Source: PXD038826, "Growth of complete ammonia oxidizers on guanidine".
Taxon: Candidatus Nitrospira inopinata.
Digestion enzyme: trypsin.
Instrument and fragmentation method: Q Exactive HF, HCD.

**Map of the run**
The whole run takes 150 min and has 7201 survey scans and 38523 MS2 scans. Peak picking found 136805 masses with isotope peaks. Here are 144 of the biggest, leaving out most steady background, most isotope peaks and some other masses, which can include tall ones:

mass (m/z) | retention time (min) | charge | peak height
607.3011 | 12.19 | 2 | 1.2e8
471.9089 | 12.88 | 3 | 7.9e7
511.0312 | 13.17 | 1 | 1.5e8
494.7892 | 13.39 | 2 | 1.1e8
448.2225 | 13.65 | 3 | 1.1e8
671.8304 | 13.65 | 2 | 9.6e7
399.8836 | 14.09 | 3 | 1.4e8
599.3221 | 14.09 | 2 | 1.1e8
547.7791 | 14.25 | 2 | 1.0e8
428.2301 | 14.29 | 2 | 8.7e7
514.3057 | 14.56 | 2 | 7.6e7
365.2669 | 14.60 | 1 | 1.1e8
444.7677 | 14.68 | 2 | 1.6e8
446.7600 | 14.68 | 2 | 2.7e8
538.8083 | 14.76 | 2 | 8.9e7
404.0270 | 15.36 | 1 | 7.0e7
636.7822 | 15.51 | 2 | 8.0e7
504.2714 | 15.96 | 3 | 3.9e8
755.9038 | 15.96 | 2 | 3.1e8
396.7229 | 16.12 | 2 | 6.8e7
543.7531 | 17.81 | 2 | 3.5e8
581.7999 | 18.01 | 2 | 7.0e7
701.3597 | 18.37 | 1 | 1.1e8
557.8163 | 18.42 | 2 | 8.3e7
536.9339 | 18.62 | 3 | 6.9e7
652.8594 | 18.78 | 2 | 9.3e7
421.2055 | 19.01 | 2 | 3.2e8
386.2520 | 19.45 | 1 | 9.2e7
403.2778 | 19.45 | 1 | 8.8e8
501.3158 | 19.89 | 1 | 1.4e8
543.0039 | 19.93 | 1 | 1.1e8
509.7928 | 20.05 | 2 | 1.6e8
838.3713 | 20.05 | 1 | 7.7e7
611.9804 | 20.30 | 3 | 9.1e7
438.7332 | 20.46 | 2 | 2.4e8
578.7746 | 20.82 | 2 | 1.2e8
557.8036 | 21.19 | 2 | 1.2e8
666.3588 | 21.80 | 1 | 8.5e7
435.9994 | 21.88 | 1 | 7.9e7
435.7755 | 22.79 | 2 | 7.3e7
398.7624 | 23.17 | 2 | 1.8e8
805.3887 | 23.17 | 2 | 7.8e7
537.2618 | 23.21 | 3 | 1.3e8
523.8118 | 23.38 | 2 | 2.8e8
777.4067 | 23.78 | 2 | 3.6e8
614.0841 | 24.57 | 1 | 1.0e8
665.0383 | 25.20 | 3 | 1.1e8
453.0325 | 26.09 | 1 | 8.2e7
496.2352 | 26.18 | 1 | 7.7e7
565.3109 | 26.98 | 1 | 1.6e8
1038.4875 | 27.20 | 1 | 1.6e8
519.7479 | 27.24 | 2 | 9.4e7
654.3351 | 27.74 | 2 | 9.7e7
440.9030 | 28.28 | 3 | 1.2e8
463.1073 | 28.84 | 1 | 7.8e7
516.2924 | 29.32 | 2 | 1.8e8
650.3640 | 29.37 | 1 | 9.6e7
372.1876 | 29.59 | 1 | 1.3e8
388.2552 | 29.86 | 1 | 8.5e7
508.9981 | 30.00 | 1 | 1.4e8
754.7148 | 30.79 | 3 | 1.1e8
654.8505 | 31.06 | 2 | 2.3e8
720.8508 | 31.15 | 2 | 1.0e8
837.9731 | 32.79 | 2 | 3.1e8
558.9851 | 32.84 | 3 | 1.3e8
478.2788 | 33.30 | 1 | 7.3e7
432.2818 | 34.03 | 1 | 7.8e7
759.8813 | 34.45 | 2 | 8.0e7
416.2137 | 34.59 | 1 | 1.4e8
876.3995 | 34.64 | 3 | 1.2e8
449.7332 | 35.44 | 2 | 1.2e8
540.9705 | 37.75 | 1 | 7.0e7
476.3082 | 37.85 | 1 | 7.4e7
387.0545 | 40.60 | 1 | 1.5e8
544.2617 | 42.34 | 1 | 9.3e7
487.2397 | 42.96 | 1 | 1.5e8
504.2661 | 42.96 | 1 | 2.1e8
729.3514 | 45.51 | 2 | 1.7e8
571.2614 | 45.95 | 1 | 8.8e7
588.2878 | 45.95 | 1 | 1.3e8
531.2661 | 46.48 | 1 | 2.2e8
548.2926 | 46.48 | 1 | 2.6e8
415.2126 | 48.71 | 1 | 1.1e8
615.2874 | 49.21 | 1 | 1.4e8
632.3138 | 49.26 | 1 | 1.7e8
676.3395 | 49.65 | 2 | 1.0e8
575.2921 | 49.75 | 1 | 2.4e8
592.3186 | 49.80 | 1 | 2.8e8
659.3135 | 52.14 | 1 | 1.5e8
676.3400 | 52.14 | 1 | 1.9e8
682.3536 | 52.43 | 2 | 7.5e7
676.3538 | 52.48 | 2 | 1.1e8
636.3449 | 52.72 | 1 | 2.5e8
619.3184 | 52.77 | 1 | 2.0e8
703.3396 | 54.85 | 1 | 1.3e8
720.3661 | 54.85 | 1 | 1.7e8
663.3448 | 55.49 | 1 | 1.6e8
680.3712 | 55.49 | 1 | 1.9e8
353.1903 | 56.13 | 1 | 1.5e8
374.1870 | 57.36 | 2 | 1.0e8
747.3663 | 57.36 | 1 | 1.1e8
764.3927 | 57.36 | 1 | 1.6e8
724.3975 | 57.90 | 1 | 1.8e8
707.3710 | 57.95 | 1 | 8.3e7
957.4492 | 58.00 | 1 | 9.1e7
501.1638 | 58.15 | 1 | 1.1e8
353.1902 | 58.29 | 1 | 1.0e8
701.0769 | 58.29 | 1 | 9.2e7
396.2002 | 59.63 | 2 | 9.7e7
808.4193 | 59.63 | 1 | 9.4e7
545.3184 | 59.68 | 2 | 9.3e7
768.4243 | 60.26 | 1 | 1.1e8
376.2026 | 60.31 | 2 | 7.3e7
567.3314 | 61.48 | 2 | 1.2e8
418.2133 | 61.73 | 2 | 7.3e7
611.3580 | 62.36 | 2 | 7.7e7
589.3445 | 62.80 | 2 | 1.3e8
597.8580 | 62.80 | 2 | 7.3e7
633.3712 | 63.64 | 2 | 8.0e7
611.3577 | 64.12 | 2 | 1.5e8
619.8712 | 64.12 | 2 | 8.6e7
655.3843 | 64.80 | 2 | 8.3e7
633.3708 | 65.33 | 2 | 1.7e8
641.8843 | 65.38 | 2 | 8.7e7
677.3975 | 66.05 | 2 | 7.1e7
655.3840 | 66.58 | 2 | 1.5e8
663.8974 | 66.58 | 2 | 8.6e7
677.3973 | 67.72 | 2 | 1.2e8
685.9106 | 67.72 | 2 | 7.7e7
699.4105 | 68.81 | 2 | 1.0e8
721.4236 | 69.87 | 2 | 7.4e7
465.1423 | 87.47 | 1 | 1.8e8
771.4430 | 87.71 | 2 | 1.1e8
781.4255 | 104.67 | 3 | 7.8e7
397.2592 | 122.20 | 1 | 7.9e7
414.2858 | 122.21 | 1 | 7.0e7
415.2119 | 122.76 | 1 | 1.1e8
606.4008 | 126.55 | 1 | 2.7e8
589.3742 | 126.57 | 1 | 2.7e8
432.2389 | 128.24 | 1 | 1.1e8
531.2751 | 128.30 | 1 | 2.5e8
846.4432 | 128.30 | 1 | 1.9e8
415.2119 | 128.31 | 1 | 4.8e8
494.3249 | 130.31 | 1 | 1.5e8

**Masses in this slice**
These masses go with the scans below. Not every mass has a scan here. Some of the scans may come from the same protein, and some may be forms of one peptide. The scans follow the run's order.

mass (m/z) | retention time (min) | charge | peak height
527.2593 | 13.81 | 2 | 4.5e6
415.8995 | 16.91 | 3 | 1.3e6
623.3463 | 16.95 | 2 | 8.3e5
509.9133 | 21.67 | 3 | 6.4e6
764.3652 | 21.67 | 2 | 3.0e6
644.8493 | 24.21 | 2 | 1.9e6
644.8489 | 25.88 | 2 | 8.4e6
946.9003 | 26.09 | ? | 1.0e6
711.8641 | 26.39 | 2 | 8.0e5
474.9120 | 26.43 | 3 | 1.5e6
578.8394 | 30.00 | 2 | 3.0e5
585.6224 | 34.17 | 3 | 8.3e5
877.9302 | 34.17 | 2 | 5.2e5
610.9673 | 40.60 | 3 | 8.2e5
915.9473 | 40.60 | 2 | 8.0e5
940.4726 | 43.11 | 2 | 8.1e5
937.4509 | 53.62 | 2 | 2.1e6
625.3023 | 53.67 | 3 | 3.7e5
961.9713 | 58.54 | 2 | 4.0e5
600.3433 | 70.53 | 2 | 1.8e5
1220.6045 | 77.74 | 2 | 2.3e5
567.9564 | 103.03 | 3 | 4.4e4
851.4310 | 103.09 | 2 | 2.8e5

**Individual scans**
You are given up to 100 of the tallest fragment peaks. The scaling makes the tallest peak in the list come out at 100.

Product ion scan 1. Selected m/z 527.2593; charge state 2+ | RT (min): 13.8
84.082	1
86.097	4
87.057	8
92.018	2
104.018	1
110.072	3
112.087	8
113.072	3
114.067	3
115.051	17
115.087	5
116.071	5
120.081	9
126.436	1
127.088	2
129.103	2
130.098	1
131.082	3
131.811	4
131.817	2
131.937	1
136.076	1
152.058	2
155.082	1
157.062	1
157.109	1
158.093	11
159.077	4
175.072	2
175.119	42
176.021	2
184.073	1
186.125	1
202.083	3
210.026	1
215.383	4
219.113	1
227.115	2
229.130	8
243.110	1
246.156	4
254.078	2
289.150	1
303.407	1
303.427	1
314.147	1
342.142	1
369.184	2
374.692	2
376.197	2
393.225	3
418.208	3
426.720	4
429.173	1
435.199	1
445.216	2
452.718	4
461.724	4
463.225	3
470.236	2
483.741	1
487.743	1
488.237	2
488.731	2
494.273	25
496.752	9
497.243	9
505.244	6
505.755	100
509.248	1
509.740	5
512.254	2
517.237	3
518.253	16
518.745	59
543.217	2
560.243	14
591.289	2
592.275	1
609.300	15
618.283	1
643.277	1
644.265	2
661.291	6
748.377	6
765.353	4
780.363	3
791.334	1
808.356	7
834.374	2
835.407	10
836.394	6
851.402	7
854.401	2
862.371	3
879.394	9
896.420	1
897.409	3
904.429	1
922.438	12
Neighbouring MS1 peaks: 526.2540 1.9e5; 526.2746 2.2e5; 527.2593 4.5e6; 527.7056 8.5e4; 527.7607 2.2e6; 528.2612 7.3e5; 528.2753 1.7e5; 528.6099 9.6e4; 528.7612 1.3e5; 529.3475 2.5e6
Identified fragments:
87.057: a1
112.087: imm R-NH3
115.051: b1
120.081: imm F
157.062: int(SS-H2O)
157.109: y1-H2O
158.093: y1-NH3
175.072: int(SS)
175.119: y1
184.073: b2-H2O
202.083: b2
219.113: int(FA)
229.130: y2-NH3
246.156: y2
374.692: y6-NH3 2+
376.197: y3-NH3
393.225: y3
418.208: y7-NH3 2+
426.720: y7 2+
445.216: b4
461.724: y8-NH3 2+
470.236: y8 2+
494.273: y4
518.253: prec-H2O 2+
518.745: prec-NH3 2+
543.217: b5-NH3
560.243: b5
591.289: y5-H2O
592.275: y5-NH3
609.300: y5
643.277: b6-H2O
644.265: b6-NH3
661.291: b6
748.377: y6-NH3
780.363: a7
791.334: b7-NH3
808.356: b7
835.407: y7-NH3
851.402: a8
862.371: b8-NH3
879.394: b8
922.438: y8-NH3
Ranked matches:
  [Carbamyl]-ASSRDTFAR (0.90)

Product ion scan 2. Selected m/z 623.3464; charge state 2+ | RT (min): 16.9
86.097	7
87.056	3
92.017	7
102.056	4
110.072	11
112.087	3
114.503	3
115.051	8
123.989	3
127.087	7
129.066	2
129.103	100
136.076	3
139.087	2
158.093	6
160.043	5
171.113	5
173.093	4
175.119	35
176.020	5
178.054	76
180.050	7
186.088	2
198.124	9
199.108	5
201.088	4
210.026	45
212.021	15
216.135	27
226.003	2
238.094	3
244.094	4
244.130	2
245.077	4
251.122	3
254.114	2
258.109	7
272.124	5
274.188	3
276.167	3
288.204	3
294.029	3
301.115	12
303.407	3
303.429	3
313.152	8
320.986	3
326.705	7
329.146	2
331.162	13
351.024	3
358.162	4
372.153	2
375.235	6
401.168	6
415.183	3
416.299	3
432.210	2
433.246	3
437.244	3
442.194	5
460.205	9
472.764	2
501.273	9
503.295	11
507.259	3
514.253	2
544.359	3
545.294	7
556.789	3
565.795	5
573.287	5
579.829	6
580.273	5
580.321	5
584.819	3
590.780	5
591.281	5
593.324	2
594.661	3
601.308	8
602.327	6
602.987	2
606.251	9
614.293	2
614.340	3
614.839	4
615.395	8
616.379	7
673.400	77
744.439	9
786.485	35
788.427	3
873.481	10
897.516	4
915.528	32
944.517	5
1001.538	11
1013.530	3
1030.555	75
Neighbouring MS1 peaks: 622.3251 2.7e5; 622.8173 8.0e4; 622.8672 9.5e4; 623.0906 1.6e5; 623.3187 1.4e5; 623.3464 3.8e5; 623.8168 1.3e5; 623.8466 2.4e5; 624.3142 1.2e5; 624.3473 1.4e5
Identified fragments:
86.097: imm L/I
102.056: imm E
112.087: imm R-NH3
158.093: y1-NH3
171.113: int(IG)
175.119: y1
198.124: b2-H2O
199.108: b2-NH3
216.135: b2
244.130: int(KD)
245.077: int(DE)
274.188: y2
313.152: b3-H2O
331.162: b3
358.162: int(DEI)
375.235: y3
415.183: int(DEIG)
432.210: a4
442.194: b4-H2O
460.205: b4
503.295: y4
545.294: a5
573.287: b5
579.829: y10 2+
614.340: prec-H2O 2+
614.839: prec-H2O 2+ M+1
616.379: y5
673.400: y6
786.485: y7
897.516: y8-H2O
915.528: y8
1013.530: y9-NH3
1030.555: y9
Ranked matches:
  SKDEIGIQTVR (0.99)

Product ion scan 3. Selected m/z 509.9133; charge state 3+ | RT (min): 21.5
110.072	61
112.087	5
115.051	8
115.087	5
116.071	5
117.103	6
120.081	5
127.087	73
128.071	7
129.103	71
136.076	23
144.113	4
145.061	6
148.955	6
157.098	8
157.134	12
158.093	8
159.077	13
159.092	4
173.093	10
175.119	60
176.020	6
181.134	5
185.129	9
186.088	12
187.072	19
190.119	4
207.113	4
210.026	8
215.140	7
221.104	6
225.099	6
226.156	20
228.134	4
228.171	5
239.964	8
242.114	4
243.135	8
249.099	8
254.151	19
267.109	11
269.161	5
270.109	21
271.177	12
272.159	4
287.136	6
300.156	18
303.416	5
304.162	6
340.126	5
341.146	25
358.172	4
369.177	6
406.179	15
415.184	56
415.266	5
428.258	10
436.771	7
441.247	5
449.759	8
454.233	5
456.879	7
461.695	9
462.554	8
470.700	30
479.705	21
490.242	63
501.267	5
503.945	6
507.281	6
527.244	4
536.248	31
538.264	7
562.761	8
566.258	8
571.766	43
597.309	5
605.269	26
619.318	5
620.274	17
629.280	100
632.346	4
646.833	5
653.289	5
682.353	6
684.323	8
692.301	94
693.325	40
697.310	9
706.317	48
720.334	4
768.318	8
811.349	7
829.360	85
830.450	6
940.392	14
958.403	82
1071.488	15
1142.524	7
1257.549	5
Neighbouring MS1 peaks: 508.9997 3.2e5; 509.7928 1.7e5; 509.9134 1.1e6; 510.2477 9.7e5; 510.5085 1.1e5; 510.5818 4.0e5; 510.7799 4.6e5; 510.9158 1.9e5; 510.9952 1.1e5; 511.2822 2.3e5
Identified fragments:
110.072: imm H
112.087: imm R-NH3
127.087: b2-H2O 2+
157.134: int(AI-CO)
158.093: y1-NH3
159.077: int(DA-CO)
159.092: imm W
175.119: y1
185.129: int(AI)
187.072: int(DA)
215.140: int(IE-CO)
225.099: int(HS)
243.135: int(IE)
249.099: int(EH-H2O)
254.151: b2-NH3
267.109: int(EH)
271.177: b2
287.136: y2-NH3
300.156: int(DAI)
304.162: y2
340.126: int(HSD)
358.172: int(K[Carbamyl]DA)
369.177: b3-NH3
406.179: y6-H2O 2+
415.184: y6 2+
470.700: y7-H2O 2+
479.705: y7 2+
490.242: y3
527.244: y8-H2O 2+
536.248: y8 2+
562.761: y9-H2O 2+
571.766: y9 2+
605.269: y4
620.274: y10-H2O 2+
629.280: y10 2+
692.301: y5
706.317: y11-NH3 2+
811.349: y6-H2O
829.360: y6
940.392: y7-H2O
958.403: y7
1071.488: y8
1142.524: y9
1257.549: y10
Ranked matches:
  VK[Carbamyl]DAIEHSDWER (0.70)
  [Carbamyl]-VKDAIEHSDWER (0.20)
Same sequence; the site is what is uncertain.

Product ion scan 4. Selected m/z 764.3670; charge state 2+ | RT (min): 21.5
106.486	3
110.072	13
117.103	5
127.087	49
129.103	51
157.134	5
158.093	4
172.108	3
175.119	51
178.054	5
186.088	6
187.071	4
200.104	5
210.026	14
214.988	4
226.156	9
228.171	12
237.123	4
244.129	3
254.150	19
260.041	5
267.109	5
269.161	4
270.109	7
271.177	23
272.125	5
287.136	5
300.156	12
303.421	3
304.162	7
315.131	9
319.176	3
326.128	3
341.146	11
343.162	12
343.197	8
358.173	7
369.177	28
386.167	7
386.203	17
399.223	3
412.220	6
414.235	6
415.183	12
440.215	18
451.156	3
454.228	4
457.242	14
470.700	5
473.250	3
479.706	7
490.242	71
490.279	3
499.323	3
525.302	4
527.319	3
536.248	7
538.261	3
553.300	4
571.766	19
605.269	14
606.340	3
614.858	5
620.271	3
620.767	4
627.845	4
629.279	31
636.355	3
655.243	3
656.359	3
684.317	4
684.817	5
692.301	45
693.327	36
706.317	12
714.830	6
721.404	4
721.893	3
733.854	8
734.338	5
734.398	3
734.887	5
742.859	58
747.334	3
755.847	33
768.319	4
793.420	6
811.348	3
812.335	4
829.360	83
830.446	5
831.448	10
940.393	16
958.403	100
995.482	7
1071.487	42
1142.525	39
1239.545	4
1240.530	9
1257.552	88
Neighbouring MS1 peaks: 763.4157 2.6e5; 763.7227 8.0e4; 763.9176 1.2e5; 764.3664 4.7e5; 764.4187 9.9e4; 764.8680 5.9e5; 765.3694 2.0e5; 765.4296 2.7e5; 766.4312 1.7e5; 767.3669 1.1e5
Identified fragments:
110.072: imm H
158.093: y1-NH3
175.119: y1
187.071: int(DA)
254.150: b2-NH3
267.109: int(EH)
271.177: b2
287.136: y2-NH3
300.156: int(DAI)
304.162: y2
358.173: int(K[Carbamyl]DA)
369.177: b3-NH3
386.203: b3
415.183: y6 2+
440.215: b4-NH3
457.242: b4
470.700: y7-H2O 2+
479.706: y7 2+
490.242: y3
536.248: y8 2+
553.300: b5-NH3
571.766: y9 2+
605.269: y4
620.271: y10-H2O 2+
620.767: y10-NH3 2+
629.279: y10 2+
692.301: y5
706.317: y11-NH3 2+
714.830: y11 2+
755.847: prec-NH3 2+
811.348: y6-H2O
812.335: y6-NH3
829.360: y6
940.393: y7-H2O
958.403: y7
1071.487: y8
1142.525: y9
1239.545: y10-H2O
1240.530: y10-NH3
1257.552: y10
Ranked matches:
  VK[Carbamyl]DAIEHSDWER (0.90)

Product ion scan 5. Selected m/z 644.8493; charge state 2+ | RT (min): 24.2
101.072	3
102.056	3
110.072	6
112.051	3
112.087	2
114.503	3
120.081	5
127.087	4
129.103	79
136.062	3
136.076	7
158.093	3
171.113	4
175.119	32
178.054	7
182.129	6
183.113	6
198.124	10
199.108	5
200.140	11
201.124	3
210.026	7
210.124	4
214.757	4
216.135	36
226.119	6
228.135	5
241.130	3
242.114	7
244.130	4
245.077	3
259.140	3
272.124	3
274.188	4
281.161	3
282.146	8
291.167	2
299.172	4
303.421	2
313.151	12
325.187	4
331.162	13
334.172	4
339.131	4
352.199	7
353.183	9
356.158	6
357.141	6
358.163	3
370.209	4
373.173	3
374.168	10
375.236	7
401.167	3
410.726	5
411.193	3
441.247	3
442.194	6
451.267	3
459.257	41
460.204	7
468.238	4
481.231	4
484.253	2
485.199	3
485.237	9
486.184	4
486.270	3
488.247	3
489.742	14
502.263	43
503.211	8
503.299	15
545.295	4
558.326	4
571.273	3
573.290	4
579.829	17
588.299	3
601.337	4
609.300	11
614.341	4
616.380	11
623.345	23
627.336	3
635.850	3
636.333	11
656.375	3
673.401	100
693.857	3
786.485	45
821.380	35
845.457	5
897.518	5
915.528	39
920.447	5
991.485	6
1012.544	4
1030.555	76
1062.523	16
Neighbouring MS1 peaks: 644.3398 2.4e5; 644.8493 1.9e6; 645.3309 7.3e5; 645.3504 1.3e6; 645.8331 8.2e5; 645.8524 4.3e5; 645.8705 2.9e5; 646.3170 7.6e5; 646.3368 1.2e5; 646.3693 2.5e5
Compared with scan 2, the neutral mass is about 43.01 Da heavier. Recurring here: that scan's y3, y4, y5, y6, y7, y8, y9 and y10 2+. Shifted by that mass: scan 2's b2 to 259.140, b3 to 374.168, b4 to 503.211.
Identified fragments:
101.072: imm Q
102.056: imm E
112.087: imm R-NH3
158.093: y1-NH3
171.113: int(IG)
175.119: y1
183.113: int(TV-H2O)
201.124: int(TV)
216.135: int(KD-CO)
241.130: b2-H2O
242.114: b2-NH3
244.130: int(KD)
245.077: int(DE)
259.140: b2
274.188: y2
299.172: int(GIQ)
356.158: b3-H2O
357.141: b3-NH3
358.163: int(DEI)
373.173: int(KDE)
374.168: b3
375.236: y3
485.199: b4-H2O
486.184: b4-NH3
486.270: y4-NH3
503.211: b4
503.299: y4
579.829: y10 2+
616.380: y5
636.333: prec-NH3 2+
656.375: y6-NH3
673.401: y6
786.485: y7
897.518: y8-H2O
915.528: y8
1012.544: y9-H2O
1030.555: y9
Ranked matches:
  [Carbamyl]-SKDEIGIQTVR (0.55)
  SK[Carbamyl]DEIGIQTVR (0.30)
Same sequence; the site is what is uncertain.

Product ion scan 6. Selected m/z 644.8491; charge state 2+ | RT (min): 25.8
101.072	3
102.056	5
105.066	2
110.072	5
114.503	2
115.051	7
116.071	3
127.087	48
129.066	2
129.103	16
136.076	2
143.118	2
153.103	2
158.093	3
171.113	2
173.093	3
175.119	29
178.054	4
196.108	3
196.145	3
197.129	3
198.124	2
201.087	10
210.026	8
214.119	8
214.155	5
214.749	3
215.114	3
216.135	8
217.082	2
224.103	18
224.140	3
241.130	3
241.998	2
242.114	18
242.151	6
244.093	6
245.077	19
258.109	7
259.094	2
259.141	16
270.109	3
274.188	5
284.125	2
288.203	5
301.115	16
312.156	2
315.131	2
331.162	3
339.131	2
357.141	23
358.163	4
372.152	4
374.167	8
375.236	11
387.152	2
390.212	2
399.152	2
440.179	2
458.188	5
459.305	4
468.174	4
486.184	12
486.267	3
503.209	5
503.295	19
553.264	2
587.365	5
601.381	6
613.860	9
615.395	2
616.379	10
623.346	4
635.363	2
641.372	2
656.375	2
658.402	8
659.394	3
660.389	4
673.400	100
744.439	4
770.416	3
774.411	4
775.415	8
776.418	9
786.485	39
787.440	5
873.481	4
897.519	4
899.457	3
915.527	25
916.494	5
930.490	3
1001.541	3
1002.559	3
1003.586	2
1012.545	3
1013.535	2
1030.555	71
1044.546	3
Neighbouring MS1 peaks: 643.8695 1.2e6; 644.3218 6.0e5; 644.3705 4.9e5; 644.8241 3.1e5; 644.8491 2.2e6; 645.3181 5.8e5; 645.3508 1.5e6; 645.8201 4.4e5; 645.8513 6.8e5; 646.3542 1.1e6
Against scan 2, the neutral mass is about 43.01 Da heavier. The peaks in common include scan 2's y2, y3, y4, y5, y6, y7, y8 and y9. Moved by the same mass: scan 2's b2 to 259.141, b3 to 374.167, b4 to 503.209.
Identified fragments:
101.072: imm Q
102.056: imm E
143.118: int(IG-CO)
158.093: y1-NH3
171.113: int(IG)
175.119: y1
214.155: int(IQ-CO)
217.082: int(DE-CO)
241.130: b2-H2O
242.114: b2-NH3
242.151: int(IQ)
245.077: int(DE)
259.141: b2
274.188: y2
357.141: b3-NH3
358.163: int(DEI)
374.167: b3
375.236: y3
486.184: b4-NH3
486.267: y4-NH3
503.209: b4
503.295: y4
616.379: y5
656.375: y6-NH3
673.400: y6
786.485: y7
897.519: y8-H2O
915.527: y8
1012.545: y9-H2O
1013.535: y9-NH3
1030.555: y9
Ranked matches:
  SK[Carbamyl]DEIGIQTVR (0.90)

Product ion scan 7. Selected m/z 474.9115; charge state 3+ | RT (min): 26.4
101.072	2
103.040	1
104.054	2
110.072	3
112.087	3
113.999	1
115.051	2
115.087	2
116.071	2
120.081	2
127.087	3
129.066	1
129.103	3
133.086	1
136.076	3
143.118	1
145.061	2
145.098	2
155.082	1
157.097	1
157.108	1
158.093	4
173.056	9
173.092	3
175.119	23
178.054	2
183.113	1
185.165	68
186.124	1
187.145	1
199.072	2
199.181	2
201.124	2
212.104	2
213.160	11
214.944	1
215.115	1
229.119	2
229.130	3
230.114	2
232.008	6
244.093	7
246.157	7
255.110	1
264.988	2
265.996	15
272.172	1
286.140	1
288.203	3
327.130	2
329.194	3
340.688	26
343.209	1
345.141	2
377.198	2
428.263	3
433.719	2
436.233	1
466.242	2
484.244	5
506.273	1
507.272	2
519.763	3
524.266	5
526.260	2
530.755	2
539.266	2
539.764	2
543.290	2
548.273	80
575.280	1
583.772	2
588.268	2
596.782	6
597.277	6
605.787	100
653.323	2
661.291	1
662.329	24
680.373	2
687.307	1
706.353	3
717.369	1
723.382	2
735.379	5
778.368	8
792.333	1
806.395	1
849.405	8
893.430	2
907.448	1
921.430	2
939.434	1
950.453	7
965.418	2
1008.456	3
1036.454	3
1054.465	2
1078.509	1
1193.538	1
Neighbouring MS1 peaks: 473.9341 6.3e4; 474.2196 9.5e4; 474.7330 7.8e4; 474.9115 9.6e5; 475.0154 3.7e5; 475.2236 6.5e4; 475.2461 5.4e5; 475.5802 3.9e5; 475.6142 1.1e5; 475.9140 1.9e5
Identified fragments:
101.072: int(GA-CO)
104.054: imm M
112.087: imm R-NH3
120.081: imm F
129.066: int(GA)
145.061: int(DG-CO)
145.098: int(AT-CO)
155.082: int(AT-H2O)
157.108: y1-H2O
158.093: y1-NH3
173.056: int(DG)
173.092: int(AT)
175.119: y1
185.165: a2
201.124: int(ID-CO)
212.104: int(GAT-H2O)
213.160: b2
229.119: int(ID)
229.130: y2-NH3
230.114: int(GAT)
244.093: int(DGA)
246.157: y2
286.140: int(IDG)
340.688: y5 2+
345.141: int(DGAT)
377.198: y3
433.719: y7 2+
484.244: y8 2+
519.763: y9 2+
524.266: y4
539.266: y10-H2O 2+
539.764: y10-NH3 2+
548.273: y10 2+
596.782: y11-H2O 2+
597.277: y11-NH3 2+
605.787: y11 2+
653.323: y12-H2O 2+
662.329: y12 2+
680.373: y5
778.368: y6-NH3
849.405: y7-NH3
950.453: y8-NH3
1078.509: y10-NH3
1193.538: y11-NH3
Ranked matches:
  VIDGATADRFMAR (0.99)

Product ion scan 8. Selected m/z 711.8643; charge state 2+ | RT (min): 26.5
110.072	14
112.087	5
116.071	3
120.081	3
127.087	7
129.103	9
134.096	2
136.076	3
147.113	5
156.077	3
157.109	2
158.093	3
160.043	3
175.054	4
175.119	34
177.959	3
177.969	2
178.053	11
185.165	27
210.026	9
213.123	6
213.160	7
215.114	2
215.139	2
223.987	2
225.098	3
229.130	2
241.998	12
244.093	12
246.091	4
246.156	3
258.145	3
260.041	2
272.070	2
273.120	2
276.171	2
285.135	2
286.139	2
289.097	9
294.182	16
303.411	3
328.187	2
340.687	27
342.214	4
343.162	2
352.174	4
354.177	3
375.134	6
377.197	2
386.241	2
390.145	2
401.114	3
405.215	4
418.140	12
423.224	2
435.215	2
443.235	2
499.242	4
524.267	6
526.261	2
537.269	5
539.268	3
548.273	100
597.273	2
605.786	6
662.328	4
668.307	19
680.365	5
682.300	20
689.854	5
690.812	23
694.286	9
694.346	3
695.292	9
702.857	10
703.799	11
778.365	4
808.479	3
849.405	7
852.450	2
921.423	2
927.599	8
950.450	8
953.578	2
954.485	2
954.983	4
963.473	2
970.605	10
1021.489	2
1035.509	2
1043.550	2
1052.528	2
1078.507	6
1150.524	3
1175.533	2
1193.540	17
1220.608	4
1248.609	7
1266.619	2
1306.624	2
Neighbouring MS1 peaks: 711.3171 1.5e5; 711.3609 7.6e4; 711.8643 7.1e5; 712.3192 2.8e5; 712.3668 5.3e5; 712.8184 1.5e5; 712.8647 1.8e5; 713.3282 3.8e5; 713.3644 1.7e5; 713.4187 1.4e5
The same neutral mass as scan 7, at another charge and at about the same time. Shared peaks include scan 7's y1, y2, y3, y4, y5, y10 2+, y11 2+ and y12 2+.
Identified fragments:
112.087: imm R-NH3
120.081: imm F
157.109: y1-H2O
158.093: y1-NH3
175.119: y1
185.165: a2
213.160: b2
229.130: y2-NH3
244.093: int(DGA)
246.156: y2
286.139: int(IDG)
328.187: b3
377.197: y3
435.215: int(RFM)
524.267: y4
539.268: y10-H2O 2+
548.273: y10 2+
597.273: y11-NH3 2+
605.786: y11 2+
662.328: y12 2+
680.365: y5
702.857: prec-H2O 2+
778.365: y6-NH3
849.405: y7-NH3
950.450: y8-NH3
1021.489: y9-NH3
1078.507: y10-NH3
1193.540: y11-NH3
1220.608: a12
1248.609: b12
1306.624: y12-NH3
Ranked matches:
  VIDGATADRFMAR (0.99)

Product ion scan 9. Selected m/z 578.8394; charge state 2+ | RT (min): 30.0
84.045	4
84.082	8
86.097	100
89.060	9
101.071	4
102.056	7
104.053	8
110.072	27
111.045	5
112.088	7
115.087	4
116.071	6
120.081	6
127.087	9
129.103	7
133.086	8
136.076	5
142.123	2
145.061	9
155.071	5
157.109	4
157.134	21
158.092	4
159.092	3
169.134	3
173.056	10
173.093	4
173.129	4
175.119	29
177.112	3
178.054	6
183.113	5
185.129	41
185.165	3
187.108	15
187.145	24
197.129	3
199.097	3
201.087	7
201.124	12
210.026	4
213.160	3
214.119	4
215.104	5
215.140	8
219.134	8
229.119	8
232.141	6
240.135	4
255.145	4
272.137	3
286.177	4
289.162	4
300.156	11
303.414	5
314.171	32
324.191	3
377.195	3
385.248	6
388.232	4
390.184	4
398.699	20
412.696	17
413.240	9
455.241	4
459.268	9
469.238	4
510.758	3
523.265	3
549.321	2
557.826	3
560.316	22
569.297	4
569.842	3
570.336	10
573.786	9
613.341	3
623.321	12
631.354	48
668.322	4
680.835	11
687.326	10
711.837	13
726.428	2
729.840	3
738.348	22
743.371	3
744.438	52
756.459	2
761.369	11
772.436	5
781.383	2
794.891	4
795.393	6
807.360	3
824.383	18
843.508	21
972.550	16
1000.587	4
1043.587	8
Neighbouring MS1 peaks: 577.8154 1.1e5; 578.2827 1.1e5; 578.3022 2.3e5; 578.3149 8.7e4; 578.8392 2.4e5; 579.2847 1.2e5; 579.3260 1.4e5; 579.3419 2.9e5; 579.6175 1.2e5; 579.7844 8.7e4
Identified fragments:
84.045: imm E-H2O
86.097: imm L/I
102.056: imm E
112.088: imm R-NH3
157.109: y1-H2O
157.134: a2
158.092: y1-NH3
173.093: int(AT)
175.119: y1
185.129: b2
185.165: int(VL-CO)
201.087: int(AE)
201.124: int(EV-CO)
213.160: int(VL)
214.119: int(VN)
229.119: int(EV)
272.137: y2-NH3
286.177: a3
289.162: y2
300.156: int(AEV)
314.171: b3
385.248: a4
388.232: y3
413.240: b4
459.268: y4
560.316: y5
613.341: y6-H2O
631.354: y6
726.428: y7-H2O
744.438: y7
843.508: y8
972.550: y9
1043.587: y10
Ranked matches:
  IAEVLATAVNR (0.99)

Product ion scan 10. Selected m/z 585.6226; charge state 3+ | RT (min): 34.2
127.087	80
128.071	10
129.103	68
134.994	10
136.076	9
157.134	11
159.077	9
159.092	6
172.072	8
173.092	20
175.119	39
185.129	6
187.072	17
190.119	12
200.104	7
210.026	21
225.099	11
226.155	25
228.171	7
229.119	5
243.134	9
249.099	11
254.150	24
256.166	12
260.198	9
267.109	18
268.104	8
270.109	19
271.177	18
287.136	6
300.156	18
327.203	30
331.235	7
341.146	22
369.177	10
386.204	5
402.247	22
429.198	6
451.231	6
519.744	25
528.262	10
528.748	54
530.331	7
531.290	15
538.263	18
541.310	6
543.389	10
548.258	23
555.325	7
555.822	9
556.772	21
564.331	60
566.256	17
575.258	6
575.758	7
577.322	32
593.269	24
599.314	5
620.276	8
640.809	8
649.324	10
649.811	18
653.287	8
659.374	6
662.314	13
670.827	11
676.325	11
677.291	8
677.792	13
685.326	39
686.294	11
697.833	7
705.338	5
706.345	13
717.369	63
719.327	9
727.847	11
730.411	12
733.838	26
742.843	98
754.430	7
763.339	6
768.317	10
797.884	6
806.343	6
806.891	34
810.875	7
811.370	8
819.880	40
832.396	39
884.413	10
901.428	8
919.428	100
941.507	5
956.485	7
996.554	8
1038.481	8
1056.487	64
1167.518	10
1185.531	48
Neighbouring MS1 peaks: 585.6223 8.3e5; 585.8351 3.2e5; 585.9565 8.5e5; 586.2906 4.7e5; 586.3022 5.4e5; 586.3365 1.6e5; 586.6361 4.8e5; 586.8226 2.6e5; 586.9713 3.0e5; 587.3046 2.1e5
Compared with scan 4, this peptide measures about 227.13 Da heavier. Recurring here: that scan's b2 and b3. Moved by the same mass: that scan's y1 to 402.247 (y3 here), y2 to 531.290 (y4 here), y3 to 717.369 (y5 here), y4 to 832.396 (y6 here), y5 to 919.428 (y7 here).
Identified fragments:
127.087: b2-H2O 2+
157.134: int(AI-CO)
159.077: int(DA-CO)
159.092: imm W
185.129: int(AI)
187.072: int(DA)
225.099: int(HS)
229.119: y2-NH3
243.134: int(IE)
249.099: int(EH-H2O)
254.150: b2-NH3
267.109: int(EH)
271.177: b2
287.136: int(K[Carbamyl]D)
300.156: int(DAI)
369.177: b3-NH3
386.204: b3
402.247: y3
429.198: int(DAIE)
451.231: int(AIEH)
519.744: b9 2+
528.748: y8 2+
531.290: y4
593.269: y9 2+
640.809: y10-H2O 2+
649.811: y10 2+
676.325: y11-H2O 2+
685.326: y11 2+
717.369: y5
733.838: y12-H2O 2+
742.843: y12 2+
819.880: y13-NH3 2+
832.396: y6
919.428: y7
1038.481: b9
1056.487: y8
1167.518: y9-H2O
1185.531: y9
Ranked matches:
  VK[Carbamyl]DAIEHSDWERNL (0.85)

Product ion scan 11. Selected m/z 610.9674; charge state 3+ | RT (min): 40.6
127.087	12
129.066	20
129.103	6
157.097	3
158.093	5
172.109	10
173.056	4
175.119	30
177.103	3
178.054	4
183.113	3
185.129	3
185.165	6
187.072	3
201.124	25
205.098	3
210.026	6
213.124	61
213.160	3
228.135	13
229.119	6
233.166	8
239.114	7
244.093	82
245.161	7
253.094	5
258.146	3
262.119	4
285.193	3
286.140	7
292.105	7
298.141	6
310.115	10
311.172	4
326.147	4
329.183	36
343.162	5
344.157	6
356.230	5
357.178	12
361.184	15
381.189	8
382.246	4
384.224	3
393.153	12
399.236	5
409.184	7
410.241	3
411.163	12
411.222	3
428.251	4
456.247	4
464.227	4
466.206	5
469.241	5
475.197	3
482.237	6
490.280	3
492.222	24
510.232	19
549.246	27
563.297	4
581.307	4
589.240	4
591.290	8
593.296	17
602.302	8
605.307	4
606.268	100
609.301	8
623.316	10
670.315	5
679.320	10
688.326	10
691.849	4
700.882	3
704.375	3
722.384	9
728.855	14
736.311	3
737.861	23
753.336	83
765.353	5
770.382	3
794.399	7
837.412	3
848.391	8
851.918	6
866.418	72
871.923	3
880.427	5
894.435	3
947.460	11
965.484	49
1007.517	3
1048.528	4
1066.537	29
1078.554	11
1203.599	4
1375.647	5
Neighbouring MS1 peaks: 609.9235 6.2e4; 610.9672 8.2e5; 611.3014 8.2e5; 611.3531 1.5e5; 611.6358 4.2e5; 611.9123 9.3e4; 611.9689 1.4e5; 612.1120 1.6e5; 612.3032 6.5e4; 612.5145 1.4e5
Identified fragments:
129.066: b2
129.103: int(VG-CO)
157.097: int(VG)
158.093: y1-NH3
173.056: int(GD)
175.119: y1
177.103: int(FG-CO)
183.113: int(TV-H2O)
185.165: int(IV-CO)
187.072: int(GE)
201.124: int(TV)
205.098: int(FG)
213.160: int(IV)
229.119: int(DI)
239.114: int(HT)
244.093: b3
253.094: int(DH)
262.119: int(FGG)
286.140: int(GDI)
310.115: int(GDH)
329.183: a4
344.157: y3-NH3
357.178: b4
361.184: y3
409.184: int(VGDH)
411.163: int(GDHT)
428.251: a5
456.247: b5
475.197: y4-NH3
492.222: y4
549.246: y5
589.240: y6-NH3
593.296: y11-H2O 2+
602.302: y11 2+
606.268: y6
679.320: y13-H2O 2+
688.326: y13 2+
728.855: y14-H2O 2+
736.311: y7-NH3
737.861: y14 2+
753.336: y7
765.353: b8
794.399: y15 2+
848.391: b9-H2O
851.918: y16 2+
866.418: y8
880.427: y17 2+
947.460: b10-H2O
1048.528: y10-H2O
1066.537: y10
1078.554: b11
1203.599: y11
1375.647: y13
Ranked matches:
  AGDIVGDHTVLFGGMGER (0.99)

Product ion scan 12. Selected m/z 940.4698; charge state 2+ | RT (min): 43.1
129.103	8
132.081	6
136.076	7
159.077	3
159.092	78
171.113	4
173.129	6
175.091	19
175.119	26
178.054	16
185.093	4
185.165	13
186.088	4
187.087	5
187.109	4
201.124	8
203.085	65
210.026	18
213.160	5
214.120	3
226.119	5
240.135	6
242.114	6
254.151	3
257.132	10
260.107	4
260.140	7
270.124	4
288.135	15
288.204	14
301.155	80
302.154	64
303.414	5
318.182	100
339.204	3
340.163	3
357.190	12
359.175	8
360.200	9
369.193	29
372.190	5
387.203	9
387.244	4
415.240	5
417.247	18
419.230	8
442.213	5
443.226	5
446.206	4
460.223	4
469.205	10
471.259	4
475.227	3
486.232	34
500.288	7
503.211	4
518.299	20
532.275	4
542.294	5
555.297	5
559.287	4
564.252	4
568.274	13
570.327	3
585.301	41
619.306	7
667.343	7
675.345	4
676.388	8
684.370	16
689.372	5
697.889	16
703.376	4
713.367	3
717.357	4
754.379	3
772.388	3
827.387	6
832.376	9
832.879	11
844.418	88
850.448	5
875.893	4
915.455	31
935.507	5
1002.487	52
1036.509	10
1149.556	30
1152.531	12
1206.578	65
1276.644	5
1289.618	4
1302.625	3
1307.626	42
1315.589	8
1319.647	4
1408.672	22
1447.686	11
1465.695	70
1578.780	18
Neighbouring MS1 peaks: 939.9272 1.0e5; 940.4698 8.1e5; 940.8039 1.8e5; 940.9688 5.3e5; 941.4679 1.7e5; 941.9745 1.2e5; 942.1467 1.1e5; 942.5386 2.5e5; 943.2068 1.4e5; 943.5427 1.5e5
Identified fragments:
159.077: int(GT)
171.113: int(IG)
175.091: a2
175.119: y1
185.165: int(VI-CO)
203.085: b2
213.160: int(VI)
226.119: int(PQ)
288.204: y2
302.154: b3
387.244: a4
415.240: b4
417.247: y3
532.275: y4
555.297: b6-H2O
619.306: y5
713.367: b8-H2O
827.387: y7-NH3
844.418: y7
915.455: y8
1002.487: y9
1036.509: b11
1149.556: y10
1206.578: y11
1289.618: y12-H2O
1307.626: y12
1408.672: y13
1447.686: y14-H2O
1465.695: y14
1578.780: y15
Ranked matches:
  AMVIGTTGFSAPQSDELR (0.99)

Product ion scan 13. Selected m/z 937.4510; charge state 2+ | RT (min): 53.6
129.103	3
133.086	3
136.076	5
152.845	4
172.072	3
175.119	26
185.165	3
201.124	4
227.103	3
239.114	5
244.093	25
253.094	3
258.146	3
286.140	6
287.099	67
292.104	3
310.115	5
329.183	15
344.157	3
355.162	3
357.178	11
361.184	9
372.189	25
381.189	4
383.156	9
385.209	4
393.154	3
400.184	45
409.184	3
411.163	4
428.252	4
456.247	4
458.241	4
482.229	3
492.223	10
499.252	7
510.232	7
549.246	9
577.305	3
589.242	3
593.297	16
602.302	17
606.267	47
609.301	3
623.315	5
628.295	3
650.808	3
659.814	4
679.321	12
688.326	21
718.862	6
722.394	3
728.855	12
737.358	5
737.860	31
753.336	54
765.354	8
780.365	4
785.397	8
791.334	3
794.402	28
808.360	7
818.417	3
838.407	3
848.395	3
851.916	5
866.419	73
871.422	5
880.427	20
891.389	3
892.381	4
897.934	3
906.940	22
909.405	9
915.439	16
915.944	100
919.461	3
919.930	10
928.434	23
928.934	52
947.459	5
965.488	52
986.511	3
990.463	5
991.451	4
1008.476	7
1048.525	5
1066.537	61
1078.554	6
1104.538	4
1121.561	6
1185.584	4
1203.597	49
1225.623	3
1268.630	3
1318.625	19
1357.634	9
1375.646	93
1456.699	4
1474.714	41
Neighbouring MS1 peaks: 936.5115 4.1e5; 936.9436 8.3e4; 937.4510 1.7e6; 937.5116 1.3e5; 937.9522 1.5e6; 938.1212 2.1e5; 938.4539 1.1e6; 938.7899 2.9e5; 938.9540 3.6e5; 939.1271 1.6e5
Compared with scan 11, this peptide measures about 43.01 Da heavier. Shared peaks include scan 11's y11, y11 2+, y13, y13 2+, y14 2+, y15 2+, y16 2+ and y17 2+. Shifted by that mass: scan 11's b2 to 172.072, b3 to 287.099, b4 to 400.184, b5 to 499.252, b8 to 808.360.
Identified fragments:
172.072: b2
175.119: y1
201.124: int(TV)
239.114: int(HT)
253.094: int(DH)
286.140: int(GDI)
287.099: b3
310.115: int(GDH)
344.157: y3-NH3
361.184: y3
372.189: a4
385.209: int(GDIV)
400.184: b4
409.184: int(VGDH)
411.163: int(GDHT)
492.223: y4
499.252: b5
549.246: y5
589.242: y6-NH3
593.297: y11-H2O 2+
602.302: y11 2+
606.267: y6
650.808: y12-H2O 2+
659.814: y12 2+
679.321: y13-H2O 2+
688.326: y13 2+
728.855: y14-H2O 2+
737.860: y14 2+
753.336: y7
780.365: a8
785.397: y15-H2O 2+
794.402: y15 2+
808.360: b8
851.916: y16 2+
866.419: y8
871.422: y17-H2O 2+
880.427: y17 2+
891.389: b9-H2O
909.405: b9
928.934: prec-NH3 2+
965.488: y9
990.463: b10-H2O
1008.476: b10
1048.525: y10-H2O
1066.537: y10
1121.561: b11
1185.584: y11-H2O
1203.597: y11
1268.630: b12
1318.625: y12
1357.634: y13-H2O
1375.646: y13
1456.699: y14-H2O
1474.714: y14
Ranked matches:
  [Carbamyl]-AGDIVGDHTVLFGGMGER (0.80)

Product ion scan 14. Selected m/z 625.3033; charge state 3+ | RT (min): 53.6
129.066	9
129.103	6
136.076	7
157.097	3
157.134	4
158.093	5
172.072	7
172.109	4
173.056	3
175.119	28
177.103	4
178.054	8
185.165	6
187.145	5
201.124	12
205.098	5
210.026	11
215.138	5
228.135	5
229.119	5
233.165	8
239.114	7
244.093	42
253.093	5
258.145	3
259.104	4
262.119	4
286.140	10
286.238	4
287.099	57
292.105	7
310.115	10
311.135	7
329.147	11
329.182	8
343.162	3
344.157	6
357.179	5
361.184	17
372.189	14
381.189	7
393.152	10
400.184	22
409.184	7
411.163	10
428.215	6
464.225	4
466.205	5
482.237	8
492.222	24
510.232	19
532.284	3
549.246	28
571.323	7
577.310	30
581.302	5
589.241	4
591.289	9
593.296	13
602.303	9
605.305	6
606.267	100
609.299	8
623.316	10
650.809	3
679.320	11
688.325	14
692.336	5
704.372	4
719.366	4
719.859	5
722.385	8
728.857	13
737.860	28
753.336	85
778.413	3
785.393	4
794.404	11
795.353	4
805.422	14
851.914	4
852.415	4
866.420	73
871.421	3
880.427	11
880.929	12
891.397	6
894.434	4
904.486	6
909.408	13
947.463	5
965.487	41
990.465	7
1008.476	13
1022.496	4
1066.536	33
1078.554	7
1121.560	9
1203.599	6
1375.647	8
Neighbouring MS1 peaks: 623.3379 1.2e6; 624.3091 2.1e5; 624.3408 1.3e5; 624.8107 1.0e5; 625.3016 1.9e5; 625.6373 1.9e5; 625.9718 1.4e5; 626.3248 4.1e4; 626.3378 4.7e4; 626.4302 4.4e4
Compared with scan 11, the neutral mass is about 43.01 Da heavier. The peaks in common include scan 11's y11, y11 2+, y13, y13 2+, y14 2+, y15 2+, y16 2+ and y17 2+. Moved by the same mass: scan 11's b2 to 172.072, b3 to 287.099, b4 to 400.184, b11 to 1121.560.
Identified fragments:
129.103: int(VG-CO)
157.097: int(VG)
158.093: y1-NH3
172.072: b2
173.056: int(GD)
175.119: y1
177.103: int(FG-CO)
201.124: int(TV)
205.098: int(FG)
229.119: int(DI)
239.114: int(HT)
253.093: int(DH)
259.104: a3
262.119: int(FGG)
286.140: int(GDI)
287.099: b3
310.115: int(GDH)
344.157: y3-NH3
361.184: y3
372.189: a4
400.184: b4
409.184: int(VGDH)
411.163: int(GDHT)
492.222: y4
549.246: y5
589.241: y6-NH3
593.296: y11-H2O 2+
602.303: y11 2+
606.267: y6
650.809: y12-H2O 2+
679.320: y13-H2O 2+
688.325: y13 2+
728.857: y14-H2O 2+
737.860: y14 2+
753.336: y7
785.393: y15-H2O 2+
794.404: y15 2+
851.914: y16 2+
852.415: y16 2+ M+1
866.420: y8
871.421: y17-H2O 2+
880.427: y17 2+
880.929: y17 2+ M+1
891.397: b9-H2O
909.408: b9
965.487: y9
990.465: b10-H2O
1008.476: b10
1066.536: y10
1121.560: b11
1203.599: y11
1375.647: y13
Ranked matches:
  [Carbamyl]-AGDIVGDHTVLFGGMGER (0.85)

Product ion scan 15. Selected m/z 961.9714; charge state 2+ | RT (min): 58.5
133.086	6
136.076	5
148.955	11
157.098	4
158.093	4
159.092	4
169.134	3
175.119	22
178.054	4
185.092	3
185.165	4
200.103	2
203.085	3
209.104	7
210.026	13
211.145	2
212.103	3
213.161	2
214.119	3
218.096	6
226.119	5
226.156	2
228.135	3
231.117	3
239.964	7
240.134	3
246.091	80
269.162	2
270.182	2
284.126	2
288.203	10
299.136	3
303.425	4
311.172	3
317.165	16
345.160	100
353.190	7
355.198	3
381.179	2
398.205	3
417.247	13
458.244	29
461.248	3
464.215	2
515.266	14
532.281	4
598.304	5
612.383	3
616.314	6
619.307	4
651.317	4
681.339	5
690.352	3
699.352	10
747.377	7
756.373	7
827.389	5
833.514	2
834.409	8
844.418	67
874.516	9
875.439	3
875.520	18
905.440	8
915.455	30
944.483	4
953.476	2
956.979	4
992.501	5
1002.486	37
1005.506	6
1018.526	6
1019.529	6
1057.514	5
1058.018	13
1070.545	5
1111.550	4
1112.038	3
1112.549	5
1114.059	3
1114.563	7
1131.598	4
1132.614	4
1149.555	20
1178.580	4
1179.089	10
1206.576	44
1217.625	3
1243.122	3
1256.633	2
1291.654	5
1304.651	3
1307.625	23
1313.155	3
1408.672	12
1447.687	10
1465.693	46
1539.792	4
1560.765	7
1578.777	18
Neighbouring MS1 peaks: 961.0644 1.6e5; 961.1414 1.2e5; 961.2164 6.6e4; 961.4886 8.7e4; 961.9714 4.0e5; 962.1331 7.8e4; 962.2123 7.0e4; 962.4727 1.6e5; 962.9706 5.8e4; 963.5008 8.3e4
Compared with scan 12, this peptide measures about 43.00 Da heavier. The peaks in common include scan 12's y8, y9, y10, y11, y12, y13, y14 and y15. Shifted by that mass: scan 12's b2 to 246.091, b3 to 345.160, b4 to 458.244.
Identified fragments:
158.093: y1-NH3
175.119: y1
185.165: int(VI-CO)
213.161: int(VI)
218.096: a2
226.119: int(PQ)
231.117: int(MV)
246.091: b2
270.182: int(VIG)
288.203: y2
317.165: a3
345.160: b3
417.247: y3
458.244: b4
515.266: b5
598.304: b6-H2O
616.314: b6
619.307: y5
699.352: b7-H2O
756.373: b8-H2O
827.389: y7-NH3
844.418: y7
915.455: y8
1002.486: y9
1149.555: y10
1206.576: y11
1307.625: y12
1408.672: y13
1447.687: y14-H2O
1465.693: y14
1560.765: y15-H2O
1578.777: y15
Ranked matches:
  [Carbamyl]-AMVIGTTGFSAPQSDELR (0.90)

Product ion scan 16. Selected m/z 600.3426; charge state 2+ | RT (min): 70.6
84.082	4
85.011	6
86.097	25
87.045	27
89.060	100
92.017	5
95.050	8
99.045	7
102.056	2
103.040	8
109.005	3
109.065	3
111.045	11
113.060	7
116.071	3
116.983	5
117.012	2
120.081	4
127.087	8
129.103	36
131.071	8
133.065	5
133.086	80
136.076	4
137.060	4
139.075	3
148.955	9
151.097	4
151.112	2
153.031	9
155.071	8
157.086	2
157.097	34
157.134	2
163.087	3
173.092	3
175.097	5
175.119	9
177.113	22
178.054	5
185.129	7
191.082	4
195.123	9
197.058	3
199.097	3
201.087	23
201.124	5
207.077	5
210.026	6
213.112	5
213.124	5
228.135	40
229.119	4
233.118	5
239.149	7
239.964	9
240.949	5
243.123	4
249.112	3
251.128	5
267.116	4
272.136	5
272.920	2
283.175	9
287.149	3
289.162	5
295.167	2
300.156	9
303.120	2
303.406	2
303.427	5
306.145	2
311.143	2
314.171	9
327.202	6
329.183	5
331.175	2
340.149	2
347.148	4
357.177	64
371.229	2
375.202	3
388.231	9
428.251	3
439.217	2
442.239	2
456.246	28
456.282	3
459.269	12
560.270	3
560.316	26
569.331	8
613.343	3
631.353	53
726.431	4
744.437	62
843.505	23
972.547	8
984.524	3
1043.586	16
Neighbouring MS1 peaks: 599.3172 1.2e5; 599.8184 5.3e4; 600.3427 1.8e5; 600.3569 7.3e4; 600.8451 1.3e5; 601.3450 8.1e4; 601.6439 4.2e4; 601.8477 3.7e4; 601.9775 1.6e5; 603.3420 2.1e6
Compared with scan 9, the neutral mass is about 43.01 Da heavier. Recurring here: that scan's y3, y4, y5, y6, y7, y8, y9 and y10. Shifted by that mass: that scan's b2 to 228.135, b3 to 357.177, b4 to 456.246.
Identified fragments:
86.097: imm L/I
102.056: imm E
129.103: a1
157.097: b1
157.134: int(LA-CO)
173.092: int(AT)
175.119: y1
185.129: int(LA)
201.087: int(AE)
201.124: int(EV-CO)
228.135: b2
229.119: int(EV)
272.136: y2-NH3
289.162: y2
300.156: int(AEV)
329.183: a3
357.177: b3
388.231: y3
428.251: a4
442.239: y4-NH3
456.246: b4
459.269: y4
560.316: y5
569.331: b5
613.343: y6-H2O
631.353: y6
726.431: y7-H2O
744.437: y7
843.505: y8
972.547: y9
1043.586: y10
Ranked matches:
  [Carbamyl]-IAEVLATAVNR (0.85)

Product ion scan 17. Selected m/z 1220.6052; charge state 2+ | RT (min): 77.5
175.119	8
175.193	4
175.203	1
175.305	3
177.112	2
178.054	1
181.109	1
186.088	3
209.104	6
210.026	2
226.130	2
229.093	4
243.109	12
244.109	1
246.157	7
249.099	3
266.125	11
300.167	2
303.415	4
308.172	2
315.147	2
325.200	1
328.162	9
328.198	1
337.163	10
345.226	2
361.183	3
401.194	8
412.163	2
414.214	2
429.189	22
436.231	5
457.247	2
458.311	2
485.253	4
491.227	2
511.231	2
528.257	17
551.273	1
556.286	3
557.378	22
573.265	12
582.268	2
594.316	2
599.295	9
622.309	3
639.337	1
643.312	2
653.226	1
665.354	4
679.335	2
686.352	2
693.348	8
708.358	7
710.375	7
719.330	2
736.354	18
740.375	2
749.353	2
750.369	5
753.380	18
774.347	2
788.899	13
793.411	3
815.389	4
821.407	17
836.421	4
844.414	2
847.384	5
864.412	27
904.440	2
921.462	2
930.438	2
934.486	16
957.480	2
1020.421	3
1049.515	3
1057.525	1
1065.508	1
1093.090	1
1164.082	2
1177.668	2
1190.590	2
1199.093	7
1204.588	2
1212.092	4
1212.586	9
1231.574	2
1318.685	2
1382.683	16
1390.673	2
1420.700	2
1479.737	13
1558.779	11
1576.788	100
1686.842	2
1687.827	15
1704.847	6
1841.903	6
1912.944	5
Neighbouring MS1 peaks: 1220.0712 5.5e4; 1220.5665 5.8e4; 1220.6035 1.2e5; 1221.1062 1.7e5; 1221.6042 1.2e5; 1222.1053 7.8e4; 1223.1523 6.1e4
Identified fragments:
175.119: y1
181.109: int(AH-CO)
186.088: b2
209.104: int(AH)
243.109: b3
244.109: int(GW)
266.125: int(HQ)
308.172: int(VAH)
315.147: int(AGW)
328.198: y3-NH3
337.163: int(AHQ)
345.226: y3
401.194: a4
414.214: int(AGWV)
429.189: b4
436.231: int(VAHQ)
458.311: y4
528.257: b5
557.378: y5
599.295: b6
643.312: int(PPGLYD)
708.358: a7
736.354: b7
740.375: y13 2+
788.899: y14 2+
836.421: a8
844.414: y15-NH3 2+
847.384: b8-NH3
864.412: b8
921.462: y16 2+
934.486: y8
1049.515: y9
1212.092: prec-NH3 2+
1212.586: y10
1382.683: y12
1479.737: y13
1558.779: y14-H2O
1576.788: y14
1686.842: y15-H2O
1687.827: y15-NH3
1704.847: y15
1841.903: y16
1912.944: y17
Ranked matches:
  [Carbamyl]-AAGWVAHQPPGLYDMMDVLGIR (0.85)

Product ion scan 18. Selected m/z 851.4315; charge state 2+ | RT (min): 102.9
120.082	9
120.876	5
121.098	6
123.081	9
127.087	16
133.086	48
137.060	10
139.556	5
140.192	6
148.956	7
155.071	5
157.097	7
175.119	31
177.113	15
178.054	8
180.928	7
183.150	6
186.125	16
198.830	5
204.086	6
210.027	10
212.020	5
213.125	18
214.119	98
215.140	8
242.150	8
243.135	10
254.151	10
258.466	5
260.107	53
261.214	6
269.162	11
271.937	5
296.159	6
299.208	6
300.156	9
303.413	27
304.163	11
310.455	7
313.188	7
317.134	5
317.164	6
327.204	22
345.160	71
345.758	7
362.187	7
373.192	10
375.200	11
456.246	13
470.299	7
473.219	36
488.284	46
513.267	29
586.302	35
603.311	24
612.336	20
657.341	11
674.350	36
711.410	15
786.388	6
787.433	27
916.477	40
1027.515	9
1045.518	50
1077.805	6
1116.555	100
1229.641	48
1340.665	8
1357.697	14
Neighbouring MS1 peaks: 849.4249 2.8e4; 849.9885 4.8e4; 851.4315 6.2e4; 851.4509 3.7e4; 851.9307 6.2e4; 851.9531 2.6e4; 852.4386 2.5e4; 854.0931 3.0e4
Identified fragments:
175.119: y1
186.125: a2
214.119: b2
215.140: int(EI-CO)
242.150: int(QL)
243.135: int(EI)
260.107: int(MQ)
300.156: int(IAD)
304.163: y2
313.188: int(QLA)
317.164: a3
345.160: b3
373.192: int(LMQ)
375.200: y3
473.219: b4
488.284: y4
586.302: b5
603.311: y5
657.341: b6
674.350: y6
786.388: b7
787.433: y7
916.477: y8
1027.515: y9-H2O
1045.518: y9
1116.555: y10
1229.641: y11
1340.665: y12-NH3
1357.697: y12
Ranked matches:
  [Carbamyl]-GLMQLAEEIADLAER (0.90)

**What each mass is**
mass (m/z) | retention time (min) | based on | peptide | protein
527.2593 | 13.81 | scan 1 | [Carbamyl]-ASSRDTFAR | dapB
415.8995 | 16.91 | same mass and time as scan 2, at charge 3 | SKDEIGIQTVR | dapB
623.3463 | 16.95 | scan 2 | SKDEIGIQTVR | dapB
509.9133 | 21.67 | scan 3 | VK[Carbamyl]DAIEHSDWER (site uncertain) | Dihydrolipoamide acetyltransferase component of pyruvate dehydrogenase complex (A0A0S4KWC8)
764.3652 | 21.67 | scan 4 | VK[Carbamyl]DAIEHSDWER | Dihydrolipoamide acetyltransferase component of pyruvate dehydrogenase complex (A0A0S4KWC8)
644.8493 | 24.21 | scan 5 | [Carbamyl]-SKDEIGIQTVR (site uncertain) | dapB
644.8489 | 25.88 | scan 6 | SK[Carbamyl]DEIGIQTVR | dapB
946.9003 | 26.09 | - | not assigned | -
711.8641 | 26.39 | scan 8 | VIDGATADRFMAR | Dihydrolipoamide acetyltransferase component of pyruvate dehydrogenase complex (A0A0S4KWC8)
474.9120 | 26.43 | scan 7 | VIDGATADRFMAR | Dihydrolipoamide acetyltransferase component of pyruvate dehydrogenase complex (A0A0S4KWC8)
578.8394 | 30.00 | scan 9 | IAEVLATAVNR | dapB
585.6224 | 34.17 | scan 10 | VK[Carbamyl]DAIEHSDWERNL | Dihydrolipoamide acetyltransferase component of pyruvate dehydrogenase complex (A0A0S4KWC8)
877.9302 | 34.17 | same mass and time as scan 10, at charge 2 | VK[Carbamyl]DAIEHSDWERNL | Dihydrolipoamide acetyltransferase component of pyruvate dehydrogenase complex (A0A0S4KWC8)
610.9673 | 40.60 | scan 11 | AGDIVGDHTVLFGGMGER | dapB
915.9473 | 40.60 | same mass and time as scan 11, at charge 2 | AGDIVGDHTVLFGGMGER | dapB
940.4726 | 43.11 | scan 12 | AMVIGTTGFSAPQSDELR | dapB
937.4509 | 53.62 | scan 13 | [Carbamyl]-AGDIVGDHTVLFGGMGER (uncertain) | dapB, if the peptide is right
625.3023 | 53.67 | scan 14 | [Carbamyl]-AGDIVGDHTVLFGGMGER | dapB
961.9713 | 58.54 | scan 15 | [Carbamyl]-AMVIGTTGFSAPQSDELR | dapB
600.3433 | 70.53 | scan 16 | [Carbamyl]-IAEVLATAVNR | dapB
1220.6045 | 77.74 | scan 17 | [Carbamyl]-AAGWVAHQPPGLYDMMDVLGIR | dapB
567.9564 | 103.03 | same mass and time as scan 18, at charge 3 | [Carbamyl]-GLMQLAEEIADLAER | Dihydrolipoamide acetyltransferase component of pyruvate dehydrogenase complex (A0A0S4KWC8)
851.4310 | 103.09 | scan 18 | [Carbamyl]-GLMQLAEEIADLAER | Dihydrolipoamide acetyltransferase component of pyruvate dehydrogenase complex (A0A0S4KWC8)

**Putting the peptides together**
- Scans 1, 2, 5, 6, 9, 11, 12, 14, 15, 16 and 17: 6 peptides of 4-hydroxy-tetrahydrodipicolinate reductase (dapB, A0A0S4KP47, Candidatus Nitrospira). These scans cover residues 94-111, 170-180, 198-226, 233-241 and 246-267 of its 267 residues. Scan 13 may belong here too.
- Scans 3, 4, 7, 8, 10 and 18: 4 peptides of Dihydrolipoamide acetyltransferase component of pyruvate dehydrogenase complex (NITINOP_0947, A0A0S4KWC8, Candidatus Nitrospira). These scans cover residues 288-302 and 375-401 of its 401 residues.